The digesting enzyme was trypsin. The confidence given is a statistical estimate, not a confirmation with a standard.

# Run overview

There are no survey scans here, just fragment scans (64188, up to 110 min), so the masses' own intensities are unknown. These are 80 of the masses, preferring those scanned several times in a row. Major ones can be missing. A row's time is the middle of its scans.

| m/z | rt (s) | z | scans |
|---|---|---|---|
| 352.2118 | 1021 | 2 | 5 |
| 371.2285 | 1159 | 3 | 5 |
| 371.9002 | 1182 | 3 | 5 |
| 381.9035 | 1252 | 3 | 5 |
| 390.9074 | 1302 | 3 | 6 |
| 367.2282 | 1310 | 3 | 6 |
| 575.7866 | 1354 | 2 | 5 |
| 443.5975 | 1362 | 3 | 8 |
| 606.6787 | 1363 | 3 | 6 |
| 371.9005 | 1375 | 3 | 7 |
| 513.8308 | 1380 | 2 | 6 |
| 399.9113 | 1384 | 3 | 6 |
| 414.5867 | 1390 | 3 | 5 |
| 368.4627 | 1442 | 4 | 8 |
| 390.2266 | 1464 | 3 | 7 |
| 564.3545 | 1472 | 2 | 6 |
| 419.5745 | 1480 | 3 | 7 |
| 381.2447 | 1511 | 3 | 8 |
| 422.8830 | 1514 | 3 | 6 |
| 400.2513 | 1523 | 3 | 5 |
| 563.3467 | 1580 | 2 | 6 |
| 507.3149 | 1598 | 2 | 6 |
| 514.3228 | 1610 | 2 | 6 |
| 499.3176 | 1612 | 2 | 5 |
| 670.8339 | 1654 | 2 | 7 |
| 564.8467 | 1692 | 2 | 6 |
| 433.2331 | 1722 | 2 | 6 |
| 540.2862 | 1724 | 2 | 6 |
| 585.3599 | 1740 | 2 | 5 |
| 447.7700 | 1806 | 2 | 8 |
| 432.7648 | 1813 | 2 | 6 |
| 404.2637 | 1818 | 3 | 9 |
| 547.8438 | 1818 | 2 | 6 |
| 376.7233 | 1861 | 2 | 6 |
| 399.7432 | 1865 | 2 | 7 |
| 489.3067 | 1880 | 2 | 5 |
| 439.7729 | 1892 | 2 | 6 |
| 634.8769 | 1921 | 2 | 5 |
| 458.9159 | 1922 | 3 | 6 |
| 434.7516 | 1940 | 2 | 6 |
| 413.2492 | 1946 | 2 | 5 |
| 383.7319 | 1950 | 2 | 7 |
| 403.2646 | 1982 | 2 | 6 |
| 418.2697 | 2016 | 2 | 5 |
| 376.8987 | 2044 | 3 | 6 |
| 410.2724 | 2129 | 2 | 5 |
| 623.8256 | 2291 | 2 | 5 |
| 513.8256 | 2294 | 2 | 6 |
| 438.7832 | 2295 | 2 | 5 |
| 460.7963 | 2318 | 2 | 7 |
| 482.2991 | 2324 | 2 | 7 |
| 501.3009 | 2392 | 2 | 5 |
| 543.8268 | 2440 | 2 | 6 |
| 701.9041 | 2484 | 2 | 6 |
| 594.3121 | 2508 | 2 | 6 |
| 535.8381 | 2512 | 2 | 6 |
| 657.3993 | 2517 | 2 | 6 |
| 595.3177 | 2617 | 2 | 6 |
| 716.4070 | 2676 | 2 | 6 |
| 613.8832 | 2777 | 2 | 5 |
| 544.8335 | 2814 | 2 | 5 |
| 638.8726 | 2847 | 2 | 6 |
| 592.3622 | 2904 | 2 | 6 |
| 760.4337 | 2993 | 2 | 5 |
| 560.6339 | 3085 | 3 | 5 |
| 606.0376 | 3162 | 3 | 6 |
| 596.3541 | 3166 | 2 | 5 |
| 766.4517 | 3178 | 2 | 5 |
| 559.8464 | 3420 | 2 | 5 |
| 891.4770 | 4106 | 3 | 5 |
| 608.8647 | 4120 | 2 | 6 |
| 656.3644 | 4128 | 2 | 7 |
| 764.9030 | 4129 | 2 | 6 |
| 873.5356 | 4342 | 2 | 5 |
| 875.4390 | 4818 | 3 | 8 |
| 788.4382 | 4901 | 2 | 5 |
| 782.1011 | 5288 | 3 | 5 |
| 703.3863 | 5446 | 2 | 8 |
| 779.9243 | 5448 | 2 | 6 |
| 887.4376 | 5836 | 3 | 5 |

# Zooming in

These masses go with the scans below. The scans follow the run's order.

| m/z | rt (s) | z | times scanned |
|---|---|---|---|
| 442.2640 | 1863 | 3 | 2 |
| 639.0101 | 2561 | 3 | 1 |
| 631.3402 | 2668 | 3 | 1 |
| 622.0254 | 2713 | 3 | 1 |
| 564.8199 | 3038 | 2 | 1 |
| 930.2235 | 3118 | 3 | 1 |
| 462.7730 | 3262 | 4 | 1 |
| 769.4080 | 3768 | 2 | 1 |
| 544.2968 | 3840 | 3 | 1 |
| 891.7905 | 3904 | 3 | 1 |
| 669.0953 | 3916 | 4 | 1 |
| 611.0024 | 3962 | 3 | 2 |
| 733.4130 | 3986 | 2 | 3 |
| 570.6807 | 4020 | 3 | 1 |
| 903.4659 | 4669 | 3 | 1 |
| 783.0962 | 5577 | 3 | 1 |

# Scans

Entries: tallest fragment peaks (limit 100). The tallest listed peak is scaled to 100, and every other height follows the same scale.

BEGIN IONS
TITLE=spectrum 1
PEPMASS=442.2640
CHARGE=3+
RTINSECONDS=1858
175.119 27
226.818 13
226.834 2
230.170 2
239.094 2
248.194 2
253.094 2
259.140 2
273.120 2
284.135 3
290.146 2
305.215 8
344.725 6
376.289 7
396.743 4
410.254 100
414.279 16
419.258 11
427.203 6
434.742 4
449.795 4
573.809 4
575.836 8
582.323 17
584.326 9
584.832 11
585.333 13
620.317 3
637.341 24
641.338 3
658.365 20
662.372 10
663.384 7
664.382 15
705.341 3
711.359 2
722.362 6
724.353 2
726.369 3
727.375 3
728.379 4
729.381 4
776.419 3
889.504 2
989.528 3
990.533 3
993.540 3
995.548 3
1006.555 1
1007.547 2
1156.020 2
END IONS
Candidate peptides:
1. [TMTpro]-NIRPLHDR - 0.98
Fragment annotation: {"175.119": "y1", "273.120": "y2-NH3", "290.146": "y2", "305.215": "intact tag", "344.725": "b3^2+", "419.258": "b1", "427.203": "y3", "449.795": "b5^2+", "575.836": "b7^2+", "620.317": "y5-NH3", "637.341": "y5", "776.419": "y6-NH3", "889.504": "y7-NH3"}

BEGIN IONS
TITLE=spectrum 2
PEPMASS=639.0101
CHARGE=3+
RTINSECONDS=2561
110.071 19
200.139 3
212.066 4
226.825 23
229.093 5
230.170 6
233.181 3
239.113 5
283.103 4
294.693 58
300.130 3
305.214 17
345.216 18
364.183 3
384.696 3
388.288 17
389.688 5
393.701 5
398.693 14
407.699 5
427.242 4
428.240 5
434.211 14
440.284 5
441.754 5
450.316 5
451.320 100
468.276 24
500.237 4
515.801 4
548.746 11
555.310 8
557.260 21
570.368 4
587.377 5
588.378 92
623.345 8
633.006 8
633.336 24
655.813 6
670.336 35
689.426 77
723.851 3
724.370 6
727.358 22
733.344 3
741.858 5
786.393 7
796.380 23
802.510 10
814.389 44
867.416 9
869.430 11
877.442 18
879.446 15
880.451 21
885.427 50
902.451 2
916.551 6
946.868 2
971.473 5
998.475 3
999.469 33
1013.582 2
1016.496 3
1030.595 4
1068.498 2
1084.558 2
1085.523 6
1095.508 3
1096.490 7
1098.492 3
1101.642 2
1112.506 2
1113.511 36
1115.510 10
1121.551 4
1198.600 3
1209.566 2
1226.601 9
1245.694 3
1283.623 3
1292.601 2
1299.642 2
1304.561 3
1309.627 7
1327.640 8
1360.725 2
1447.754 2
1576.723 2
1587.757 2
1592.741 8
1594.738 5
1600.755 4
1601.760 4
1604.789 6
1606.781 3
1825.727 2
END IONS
Candidate peptides:
1. [TMTpro]-YSDGSANNLTHK[TMTpro] - 0.99
Fragment annotation: {"110.071": "H immonium", "229.093": "int(NN)", "239.113": "int(TH)", "294.693": "y2^2+", "300.130": "int(ANN)", "305.214": "intact tag", "345.216": "y3^2+", "440.284": "a1", "451.320": "y1", "468.276": "b1", "515.801": "y6^2+", "555.310": "b2", "570.368": "y2-H2O", "588.378": "y2", "623.345": "y9^2+", "633.006": "parent-H2O^3+", "633.336": "parent-NH3^3+", "670.336": "b3", "689.426": "y3", "723.851": "b11-H2O^2+", "724.370": "y11^2+", "727.358": "b4", "786.393": "a5", "796.380": "b5-H2O", "802.510": "y4", "814.389": "b5", "867.416": "b6-H2O", "885.427": "b6", "916.551": "y5", "971.473": "a7", "999.469": "b7", "1030.595": "y6", "1085.523": "a8", "1095.508": "b8-H2O", "1096.490": "b8-NH3", "1101.642": "y7", "1113.511": "b8", "1198.600": "a9", "1209.566": "b9-NH3", "1226.601": "b9", "1245.694": "y9", "1299.642": "a10", "1309.627": "b10-H2O", "1327.640": "b10", "1360.725": "y10", "1447.754": "y11"}

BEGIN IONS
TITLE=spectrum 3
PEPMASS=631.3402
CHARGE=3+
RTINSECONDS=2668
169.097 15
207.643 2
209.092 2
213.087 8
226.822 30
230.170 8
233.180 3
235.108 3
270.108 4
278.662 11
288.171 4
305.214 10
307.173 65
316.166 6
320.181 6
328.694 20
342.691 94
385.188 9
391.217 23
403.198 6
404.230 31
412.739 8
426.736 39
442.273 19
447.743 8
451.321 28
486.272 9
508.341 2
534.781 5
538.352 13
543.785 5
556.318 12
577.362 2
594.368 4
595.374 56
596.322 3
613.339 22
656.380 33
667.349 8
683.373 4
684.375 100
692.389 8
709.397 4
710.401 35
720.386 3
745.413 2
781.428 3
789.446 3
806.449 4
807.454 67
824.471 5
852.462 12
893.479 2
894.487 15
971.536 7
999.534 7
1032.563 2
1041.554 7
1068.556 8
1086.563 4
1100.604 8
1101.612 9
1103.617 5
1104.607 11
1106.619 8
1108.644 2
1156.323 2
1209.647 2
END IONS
Candidate peptides: unassigned
Several fragments fit a peptide of similar m/z: [TMTpro]-HNGAPAFSPDGSK[TMTpro], charge 3, m/z 631.67; its peaks: y1 451.321, y2 538.352, b2 556.318, y3 595.374, b3 613.339, b4 684.375, y4 710.401, b5 781.428, y5 807.454, b6 852.462, y6 894.487, b7 999.534, y7 1041.554, b8 1086.563, y9 1209.647

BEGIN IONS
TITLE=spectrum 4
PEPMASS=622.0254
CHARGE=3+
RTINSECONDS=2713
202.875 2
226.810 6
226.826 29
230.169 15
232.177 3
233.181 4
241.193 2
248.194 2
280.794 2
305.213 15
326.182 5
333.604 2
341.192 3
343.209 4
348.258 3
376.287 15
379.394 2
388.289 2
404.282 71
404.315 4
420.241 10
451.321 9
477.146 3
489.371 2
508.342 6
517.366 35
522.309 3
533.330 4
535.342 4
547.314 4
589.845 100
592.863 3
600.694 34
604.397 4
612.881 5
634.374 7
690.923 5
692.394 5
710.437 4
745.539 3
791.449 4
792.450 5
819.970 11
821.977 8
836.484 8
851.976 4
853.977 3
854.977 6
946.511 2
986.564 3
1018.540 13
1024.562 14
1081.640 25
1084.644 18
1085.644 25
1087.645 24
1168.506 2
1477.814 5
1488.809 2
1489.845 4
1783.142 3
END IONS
Candidate peptides:
1. [TMTpro]-DLM[Oxidation]DK[TMTpro]EGK[TMTpro] - 0.80
Fragment annotation: {"305.213": "intact tag", "420.241": "b1", "451.321": "y1", "508.342": "y2", "533.330": "b2", "535.342": "y4^2+", "592.863": "y5^2+", "600.694": "parent-CH4SO^3+"}

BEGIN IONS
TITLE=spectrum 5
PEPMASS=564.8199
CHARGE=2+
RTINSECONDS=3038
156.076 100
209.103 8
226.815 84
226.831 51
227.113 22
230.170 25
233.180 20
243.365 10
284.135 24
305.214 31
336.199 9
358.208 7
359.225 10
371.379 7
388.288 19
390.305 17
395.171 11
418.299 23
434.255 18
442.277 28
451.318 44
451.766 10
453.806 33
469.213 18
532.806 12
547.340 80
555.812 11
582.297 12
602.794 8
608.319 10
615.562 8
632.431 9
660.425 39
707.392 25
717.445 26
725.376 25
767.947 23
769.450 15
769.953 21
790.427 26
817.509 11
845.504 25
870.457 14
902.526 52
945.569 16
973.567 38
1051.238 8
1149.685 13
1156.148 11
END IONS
Candidate peptides:
1. [TMTpro]-LELGQGAH - 0.99
Fragment annotation: {"156.076": "y1", "209.103": "y2-H2O", "227.113": "y2", "284.135": "y3", "305.214": "intact tag", "390.305": "a1", "395.171": "y4-NH3", "418.299": "b1", "469.213": "y5", "547.340": "b2", "555.812": "parent-H2O^2+", "582.297": "y6", "632.431": "a3", "660.425": "b3", "717.445": "b4", "817.509": "a5", "845.504": "b5", "902.526": "b6", "945.569": "a7", "973.567": "b7"}

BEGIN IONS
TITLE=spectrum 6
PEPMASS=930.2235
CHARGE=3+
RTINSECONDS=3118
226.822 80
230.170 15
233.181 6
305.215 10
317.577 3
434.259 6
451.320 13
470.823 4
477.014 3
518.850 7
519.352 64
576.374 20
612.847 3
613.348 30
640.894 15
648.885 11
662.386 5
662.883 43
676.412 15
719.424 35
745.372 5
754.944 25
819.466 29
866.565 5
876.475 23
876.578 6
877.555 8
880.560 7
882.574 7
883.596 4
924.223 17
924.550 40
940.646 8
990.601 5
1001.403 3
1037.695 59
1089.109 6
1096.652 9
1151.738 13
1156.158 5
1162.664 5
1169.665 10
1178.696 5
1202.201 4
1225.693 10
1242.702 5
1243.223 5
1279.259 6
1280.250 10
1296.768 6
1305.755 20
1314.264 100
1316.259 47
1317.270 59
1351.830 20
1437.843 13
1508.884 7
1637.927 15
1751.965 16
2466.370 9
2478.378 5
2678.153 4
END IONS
Candidate peptides:
1. [TMTpro]-EK[TMTpro]TEEVIAENPGK[TMTpro]K[TMTpro] - 0.99
Fragment annotation: {"305.215": "intact tag", "434.259": "b1", "451.320": "y1", "470.823": "y3^2+", "519.352": "y4^2+", "576.374": "y5^2+", "613.348": "b5^2+", "640.894": "y6^2+", "662.883": "b6^2+", "676.412": "y7^2+", "719.424": "b7^2+", "754.944": "b8^2+", "819.466": "b9^2+", "866.565": "b2", "924.223": "parent-H2O^3+", "924.550": "parent-NH3^3+", "940.646": "y3", "1037.695": "y4", "1096.652": "b4", "1151.738": "y5", "1169.665": "b13^2+", "1225.693": "b5", "1351.830": "y7", "1437.843": "b7", "1508.884": "b8", "1637.927": "b9", "1751.965": "b10"}

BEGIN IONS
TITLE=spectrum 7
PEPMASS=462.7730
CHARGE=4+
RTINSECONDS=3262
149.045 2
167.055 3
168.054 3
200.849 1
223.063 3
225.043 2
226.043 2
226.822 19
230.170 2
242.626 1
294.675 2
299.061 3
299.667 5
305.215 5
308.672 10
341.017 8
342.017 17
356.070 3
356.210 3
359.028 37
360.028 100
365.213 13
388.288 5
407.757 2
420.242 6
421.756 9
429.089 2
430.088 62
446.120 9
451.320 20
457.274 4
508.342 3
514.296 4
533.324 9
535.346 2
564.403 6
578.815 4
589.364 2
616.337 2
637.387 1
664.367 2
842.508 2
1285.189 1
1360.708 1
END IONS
Candidate peptides:
1. [TMTpro]-DLMDK[TMTpro]EGK[TMTpro] - 0.90
Fragment annotation: {"305.215": "intact tag", "420.242": "b1", "451.320": "y1", "508.342": "y2", "533.324": "b2", "535.346": "y4^2+", "637.387": "y3", "664.367": "b3"}

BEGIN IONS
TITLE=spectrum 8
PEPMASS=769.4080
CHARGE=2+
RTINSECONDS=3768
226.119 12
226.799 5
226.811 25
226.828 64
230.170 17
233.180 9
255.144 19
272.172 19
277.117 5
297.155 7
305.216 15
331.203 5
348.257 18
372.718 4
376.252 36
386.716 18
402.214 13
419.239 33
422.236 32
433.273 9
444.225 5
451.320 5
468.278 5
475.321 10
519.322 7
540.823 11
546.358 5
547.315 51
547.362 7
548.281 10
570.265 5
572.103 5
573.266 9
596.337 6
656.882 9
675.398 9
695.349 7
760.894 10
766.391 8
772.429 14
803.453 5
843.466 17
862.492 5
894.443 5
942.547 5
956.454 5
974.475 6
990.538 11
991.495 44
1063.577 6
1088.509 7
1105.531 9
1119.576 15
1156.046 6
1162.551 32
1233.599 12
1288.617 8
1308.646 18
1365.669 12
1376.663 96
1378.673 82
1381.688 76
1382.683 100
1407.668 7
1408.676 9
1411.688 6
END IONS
Candidate peptides:
1. [TMTpro]-AGNPQAFEFPR - 0.99
Fragment annotation: {"255.144": "y2-NH3", "272.172": "y2", "297.155": "int(PQA)", "305.216": "intact tag", "348.257": "a1", "376.252": "b1", "402.214": "y3-NH3", "419.239": "y3", "433.273": "b2", "444.225": "int(PQAF)", "519.322": "a3", "547.315": "b3", "548.281": "y4", "573.266": "y10-NH3^2+", "695.349": "y5", "760.894": "parent-NH3^2+", "766.391": "y6", "772.429": "b5", "843.466": "b6", "894.443": "y7", "974.475": "y8-NH3", "990.538": "b7", "991.495": "y8", "1088.509": "y9-NH3", "1105.531": "y9", "1119.576": "b8", "1162.551": "y10"}

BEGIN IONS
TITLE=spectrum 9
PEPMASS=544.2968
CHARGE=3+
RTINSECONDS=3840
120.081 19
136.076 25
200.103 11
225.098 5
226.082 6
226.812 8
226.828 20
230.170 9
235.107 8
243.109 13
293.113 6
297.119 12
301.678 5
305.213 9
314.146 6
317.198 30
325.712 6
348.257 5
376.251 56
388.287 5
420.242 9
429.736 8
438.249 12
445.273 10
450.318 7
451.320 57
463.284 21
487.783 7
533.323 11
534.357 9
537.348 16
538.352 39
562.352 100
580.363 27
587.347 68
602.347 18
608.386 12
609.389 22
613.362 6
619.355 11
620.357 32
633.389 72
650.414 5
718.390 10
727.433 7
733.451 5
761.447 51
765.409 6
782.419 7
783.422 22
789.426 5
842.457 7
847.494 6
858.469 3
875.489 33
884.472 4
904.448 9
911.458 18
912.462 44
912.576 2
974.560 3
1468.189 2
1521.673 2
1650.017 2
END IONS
Candidate peptides:
1. [TMTpro]-APNMADFEK[TMTpro] - 0.99
Fragment annotation: {"120.081": "F immonium", "305.213": "intact tag", "348.257": "a1", "376.251": "b1", "451.320": "y1", "562.352": "y2-H2O", "580.363": "y2", "587.347": "b3", "718.390": "b4", "727.433": "y3", "789.426": "b5", "842.457": "y4", "904.448": "b6"}

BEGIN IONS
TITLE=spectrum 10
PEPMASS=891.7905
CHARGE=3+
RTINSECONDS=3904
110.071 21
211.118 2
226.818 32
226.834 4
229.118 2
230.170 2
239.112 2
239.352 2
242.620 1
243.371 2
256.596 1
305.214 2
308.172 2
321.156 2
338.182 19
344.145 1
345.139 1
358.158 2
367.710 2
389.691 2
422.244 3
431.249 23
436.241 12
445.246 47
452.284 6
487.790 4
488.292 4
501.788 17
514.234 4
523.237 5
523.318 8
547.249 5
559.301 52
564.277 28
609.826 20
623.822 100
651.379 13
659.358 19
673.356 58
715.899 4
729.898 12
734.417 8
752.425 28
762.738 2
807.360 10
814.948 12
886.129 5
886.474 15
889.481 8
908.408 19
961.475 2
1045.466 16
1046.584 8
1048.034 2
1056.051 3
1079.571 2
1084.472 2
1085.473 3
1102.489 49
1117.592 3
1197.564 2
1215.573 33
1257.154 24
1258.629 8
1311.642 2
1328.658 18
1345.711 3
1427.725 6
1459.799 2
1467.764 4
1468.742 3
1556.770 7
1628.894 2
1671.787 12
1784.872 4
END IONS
Candidate peptides:
1. [TMTpro]-FAQTHIDEVIIGHTNEPEYR - 0.99
Fragment annotation: {"110.071": "H immonium", "211.118": "int(TH-CO)", "229.118": "int(ID)", "239.112": "int(TH)", "305.214": "intact tag", "308.172": "int(IGH)", "321.156": "y2-NH3", "338.182": "y2", "344.145": "int(DEV)", "345.139": "int(TNE)", "358.158": "int(IDE)", "436.241": "b5-H2O^2+", "445.246": "b5^2+", "452.284": "b1", "501.788": "b6^2+", "514.234": "y8-H2O^2+", "523.237": "y8^2+", "523.318": "b2", "547.249": "y4-NH3", "559.301": "b7^2+", "564.277": "y4", "623.822": "b8^2+", "651.379": "b3", "673.356": "b9^2+", "729.898": "b10^2+", "734.417": "b4-H2O", "752.425": "b4", "807.360": "y6", "814.948": "b12^2+", "889.481": "b5", "908.408": "y7", "961.475": "y16^2+", "1045.466": "y8", "1084.472": "y9-H2O", "1085.473": "y9-NH3", "1102.489": "y9", "1117.592": "b7", "1197.564": "y10-H2O", "1215.573": "y10", "1311.642": "y11-NH3", "1328.658": "y11", "1345.711": "b9", "1427.725": "y12", "1556.770": "y13", "1628.894": "b12", "1671.787": "y14", "1784.872": "y15"}

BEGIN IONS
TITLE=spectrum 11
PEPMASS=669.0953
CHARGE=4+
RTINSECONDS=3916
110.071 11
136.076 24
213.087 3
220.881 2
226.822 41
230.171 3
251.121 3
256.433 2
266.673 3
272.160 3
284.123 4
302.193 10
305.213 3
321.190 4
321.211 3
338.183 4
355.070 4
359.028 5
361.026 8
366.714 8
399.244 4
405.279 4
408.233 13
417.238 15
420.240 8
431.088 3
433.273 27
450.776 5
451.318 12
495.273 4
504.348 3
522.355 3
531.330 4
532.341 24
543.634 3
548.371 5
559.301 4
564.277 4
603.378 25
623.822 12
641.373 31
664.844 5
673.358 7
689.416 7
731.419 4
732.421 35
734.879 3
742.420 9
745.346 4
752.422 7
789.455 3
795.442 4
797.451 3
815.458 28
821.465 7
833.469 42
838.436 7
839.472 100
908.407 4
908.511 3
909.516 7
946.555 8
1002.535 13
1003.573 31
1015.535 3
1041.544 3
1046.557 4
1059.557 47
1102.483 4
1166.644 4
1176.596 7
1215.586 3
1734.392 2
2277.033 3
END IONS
The same neutral mass as scan 10, at another charge and at about the same time. Recurring here: that scan's b7^2+, b8^2+, b9^2+, y2, y4, y7, y9 and y10.
Candidate peptides:
1. [TMTpro]-FAQTHIDEVIIGHTNEPEYR - 0.90
Fragment annotation: {"110.071": "H immonium", "136.076": "Y immonium", "305.213": "intact tag", "338.183": "y2", "559.301": "b7^2+", "564.277": "y4", "623.822": "b8^2+", "664.844": "y11^2+", "673.358": "b9^2+", "752.422": "b4", "908.407": "y7", "1046.557": "b16-H2O^2+", "1102.483": "y9", "1215.586": "y10"}
Probable second peptide in the scan: [TMTpro]-QVAETIGYPTPNLAAR, charge 3, m/z 669.04; its peaks: b2 532.341, b3 603.378, y6 641.373, b4 732.421, y7 742.420, b5 833.469, y8 839.472, b6 946.555, y9 1002.535, b7 1003.573, y10 1059.557, b8 1166.644

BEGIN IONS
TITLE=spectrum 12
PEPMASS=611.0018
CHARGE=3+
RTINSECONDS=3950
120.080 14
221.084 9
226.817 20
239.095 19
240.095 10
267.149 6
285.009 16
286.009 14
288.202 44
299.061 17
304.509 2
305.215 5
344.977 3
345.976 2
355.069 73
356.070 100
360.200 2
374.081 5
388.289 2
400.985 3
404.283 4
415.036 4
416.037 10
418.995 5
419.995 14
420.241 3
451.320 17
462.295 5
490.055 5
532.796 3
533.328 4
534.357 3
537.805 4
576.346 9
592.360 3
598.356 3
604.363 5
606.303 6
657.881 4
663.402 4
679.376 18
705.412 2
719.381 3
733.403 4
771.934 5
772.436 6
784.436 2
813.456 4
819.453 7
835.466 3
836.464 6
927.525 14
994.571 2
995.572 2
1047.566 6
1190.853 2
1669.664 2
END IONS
Candidate peptides:
1. [TMTpro]-DIATNVEWM[Oxidation]K[TMTpro] - 0.90
Fragment annotation: {"305.215": "intact tag", "420.241": "b1", "451.320": "y1", "533.328": "b2", "534.357": "y2-CH4SO", "598.356": "y2", "604.363": "b3", "705.412": "b4", "784.436": "y3", "819.453": "b5", "1047.566": "b7"}

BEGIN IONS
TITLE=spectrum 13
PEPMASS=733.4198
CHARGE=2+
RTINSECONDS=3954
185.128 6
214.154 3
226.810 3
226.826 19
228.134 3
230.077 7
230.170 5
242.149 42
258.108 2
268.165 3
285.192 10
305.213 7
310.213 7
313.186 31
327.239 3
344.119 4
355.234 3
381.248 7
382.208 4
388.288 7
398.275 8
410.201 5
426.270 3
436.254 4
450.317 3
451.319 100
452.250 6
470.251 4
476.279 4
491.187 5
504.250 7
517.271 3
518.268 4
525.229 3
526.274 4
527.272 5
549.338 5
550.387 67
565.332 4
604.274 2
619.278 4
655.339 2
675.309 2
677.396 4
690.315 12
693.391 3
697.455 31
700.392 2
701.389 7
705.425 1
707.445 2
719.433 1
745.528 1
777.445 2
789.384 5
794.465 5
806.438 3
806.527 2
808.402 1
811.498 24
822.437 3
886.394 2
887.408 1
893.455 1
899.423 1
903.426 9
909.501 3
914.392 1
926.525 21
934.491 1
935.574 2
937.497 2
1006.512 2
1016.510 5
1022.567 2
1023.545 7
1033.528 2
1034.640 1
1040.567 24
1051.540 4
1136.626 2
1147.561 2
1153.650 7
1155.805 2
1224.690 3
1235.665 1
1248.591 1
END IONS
Candidate peptides:
1. AGIALNDNFVK[TMTpro] - 0.99
Fragment annotation: {"185.128": "int(IA)", "214.154": "a3", "228.134": "int(LN)", "230.077": "int(ND)", "242.149": "b3", "285.192": "a4", "305.213": "intact tag", "313.186": "b4", "344.119": "int(NDN)", "355.234": "int(GIAL)", "398.275": "a5", "426.270": "b5", "451.319": "y1", "491.187": "int(NDNF)", "550.387": "y2", "655.339": "b7", "697.455": "y3", "794.465": "y4-NH3", "811.498": "y4", "899.423": "b9-NH3", "909.501": "y5-NH3", "926.525": "y5", "1023.545": "y6-NH3", "1040.567": "y6", "1136.626": "y7-NH3", "1153.650": "y7", "1224.690": "y8"}

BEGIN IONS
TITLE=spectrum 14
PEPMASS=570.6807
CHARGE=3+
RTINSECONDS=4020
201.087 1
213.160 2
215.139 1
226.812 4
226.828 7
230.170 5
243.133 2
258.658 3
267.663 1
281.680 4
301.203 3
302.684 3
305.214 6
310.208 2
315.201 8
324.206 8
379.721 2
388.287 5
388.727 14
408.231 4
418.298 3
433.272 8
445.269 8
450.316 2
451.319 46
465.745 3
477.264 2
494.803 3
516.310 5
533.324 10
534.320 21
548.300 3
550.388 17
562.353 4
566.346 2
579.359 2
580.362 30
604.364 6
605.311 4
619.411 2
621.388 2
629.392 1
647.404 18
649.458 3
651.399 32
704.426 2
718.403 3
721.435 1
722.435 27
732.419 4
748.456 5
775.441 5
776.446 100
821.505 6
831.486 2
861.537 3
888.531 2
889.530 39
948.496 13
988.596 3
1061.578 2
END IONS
Candidate peptides:
1. [TMTpro]-QTLEIVAAEK[TMTpro] - 0.99
Fragment annotation: {"201.087": "int(AE)", "213.160": "int(IV)", "215.139": "int(TL)", "243.133": "int(LE)", "281.680": "y2-H2O^2+", "305.214": "intact tag", "433.272": "b1", "451.319": "y1", "516.310": "b2-H2O", "534.320": "b2", "562.353": "y2-H2O", "580.362": "y2", "619.411": "a3", "629.392": "b3-H2O", "647.404": "b3", "651.399": "y3", "704.426": "y4-H2O", "722.435": "y4", "748.456": "a4", "776.446": "b4", "821.505": "y5", "861.537": "a5", "889.530": "b5", "988.596": "b6"}

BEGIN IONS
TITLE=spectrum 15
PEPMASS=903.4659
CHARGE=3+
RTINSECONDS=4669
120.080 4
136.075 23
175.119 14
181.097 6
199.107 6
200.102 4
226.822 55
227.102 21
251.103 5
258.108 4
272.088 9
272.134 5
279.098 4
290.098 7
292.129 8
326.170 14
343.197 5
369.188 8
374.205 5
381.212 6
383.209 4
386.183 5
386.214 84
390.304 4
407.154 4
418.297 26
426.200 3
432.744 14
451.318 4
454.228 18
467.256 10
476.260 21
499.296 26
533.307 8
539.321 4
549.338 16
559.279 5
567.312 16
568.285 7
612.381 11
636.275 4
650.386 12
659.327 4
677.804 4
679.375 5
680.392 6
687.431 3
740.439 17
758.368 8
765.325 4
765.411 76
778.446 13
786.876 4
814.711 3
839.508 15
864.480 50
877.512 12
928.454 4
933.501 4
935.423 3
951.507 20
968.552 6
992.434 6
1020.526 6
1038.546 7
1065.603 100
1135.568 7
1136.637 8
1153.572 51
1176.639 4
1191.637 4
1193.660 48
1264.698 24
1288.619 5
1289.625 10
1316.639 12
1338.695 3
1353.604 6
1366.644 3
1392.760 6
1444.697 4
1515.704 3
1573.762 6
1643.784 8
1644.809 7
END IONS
Candidate peptides:
1. [TMTpro]-IMTDVSSDYQAGAPEVQIIPNR - 0.99
Fragment annotation: {"136.075": "Y immonium", "175.119": "y1", "199.107": "int(PE-CO)", "200.102": "int(QA)", "227.102": "int(PE)", "251.103": "int(DY-CO)", "272.088": "int(SSD-H2O)", "272.134": "y2-NH3", "279.098": "int(DY)", "290.098": "int(SSD)", "292.129": "int(YQ)", "326.170": "int(PEV)", "369.188": "y3-NH3", "386.214": "y3", "390.304": "a1", "407.154": "int(DYQ)", "418.297": "b1", "454.228": "int(PEVQ)", "476.260": "y8-NH3^2+", "499.296": "y4", "533.307": "y9^2+", "549.338": "b2", "567.312": "int(PEVQI)", "612.381": "y5", "650.386": "b3", "680.392": "int(PEVQII)", "740.439": "y6", "765.411": "b4", "839.508": "y7", "864.480": "b5", "933.501": "b6-H2O", "951.507": "b6", "968.552": "y8", "1020.526": "b7-H2O", "1038.546": "b7", "1065.603": "y9", "1135.568": "b8-H2O", "1136.637": "y10", "1153.572": "b8", "1176.639": "y11-NH3", "1193.660": "y11", "1264.698": "y12", "1316.639": "b9", "1392.760": "y13", "1444.697": "b10", "1643.784": "b13"}

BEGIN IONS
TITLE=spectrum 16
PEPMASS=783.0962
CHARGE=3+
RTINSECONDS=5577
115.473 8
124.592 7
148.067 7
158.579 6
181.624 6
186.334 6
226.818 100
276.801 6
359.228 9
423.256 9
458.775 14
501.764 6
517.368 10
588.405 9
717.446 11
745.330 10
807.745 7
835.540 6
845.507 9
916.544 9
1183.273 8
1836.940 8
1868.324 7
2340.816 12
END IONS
Candidate peptides:
1. [TMTpro]-VLAEQALAQPTTDELMTLV - 0.90
Fragment annotation: {"517.368": "b2", "588.405": "b3", "717.446": "b4", "845.507": "b5", "916.544": "b6"}

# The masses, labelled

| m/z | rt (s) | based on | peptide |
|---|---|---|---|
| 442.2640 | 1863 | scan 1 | [TMTpro]-NIRPLHDR |
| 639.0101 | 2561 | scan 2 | [TMTpro]-YSDGSANNLTHK[TMTpro] |
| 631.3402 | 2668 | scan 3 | unknown |
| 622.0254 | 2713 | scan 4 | [TMTpro]-DLM[Oxidation]DK[TMTpro]EGK[TMTpro] (uncertain) |
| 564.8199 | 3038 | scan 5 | [TMTpro]-LELGQGAH |
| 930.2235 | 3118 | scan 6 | [TMTpro]-EK[TMTpro]TEEVIAENPGK[TMTpro]K[TMTpro] |
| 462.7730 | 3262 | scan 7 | [TMTpro]-DLMDK[TMTpro]EGK[TMTpro] |
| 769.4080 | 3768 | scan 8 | [TMTpro]-AGNPQAFEFPR |
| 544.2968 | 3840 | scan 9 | [TMTpro]-APNMADFEK[TMTpro] |
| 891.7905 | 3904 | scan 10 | [TMTpro]-FAQTHIDEVIIGHTNEPEYR |
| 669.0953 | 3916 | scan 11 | [TMTpro]-FAQTHIDEVIIGHTNEPEYR |
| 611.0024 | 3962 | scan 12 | [TMTpro]-DIATNVEWM[Oxidation]K[TMTpro] |
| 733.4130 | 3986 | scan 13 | AGIALNDNFVK[TMTpro] |
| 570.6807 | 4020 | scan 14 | [TMTpro]-QTLEIVAAEK[TMTpro] |
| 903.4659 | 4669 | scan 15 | [TMTpro]-IMTDVSSDYQAGAPEVQIIPNR |
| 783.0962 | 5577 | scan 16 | [TMTpro]-VLAEQALAQPTTDELMTLV |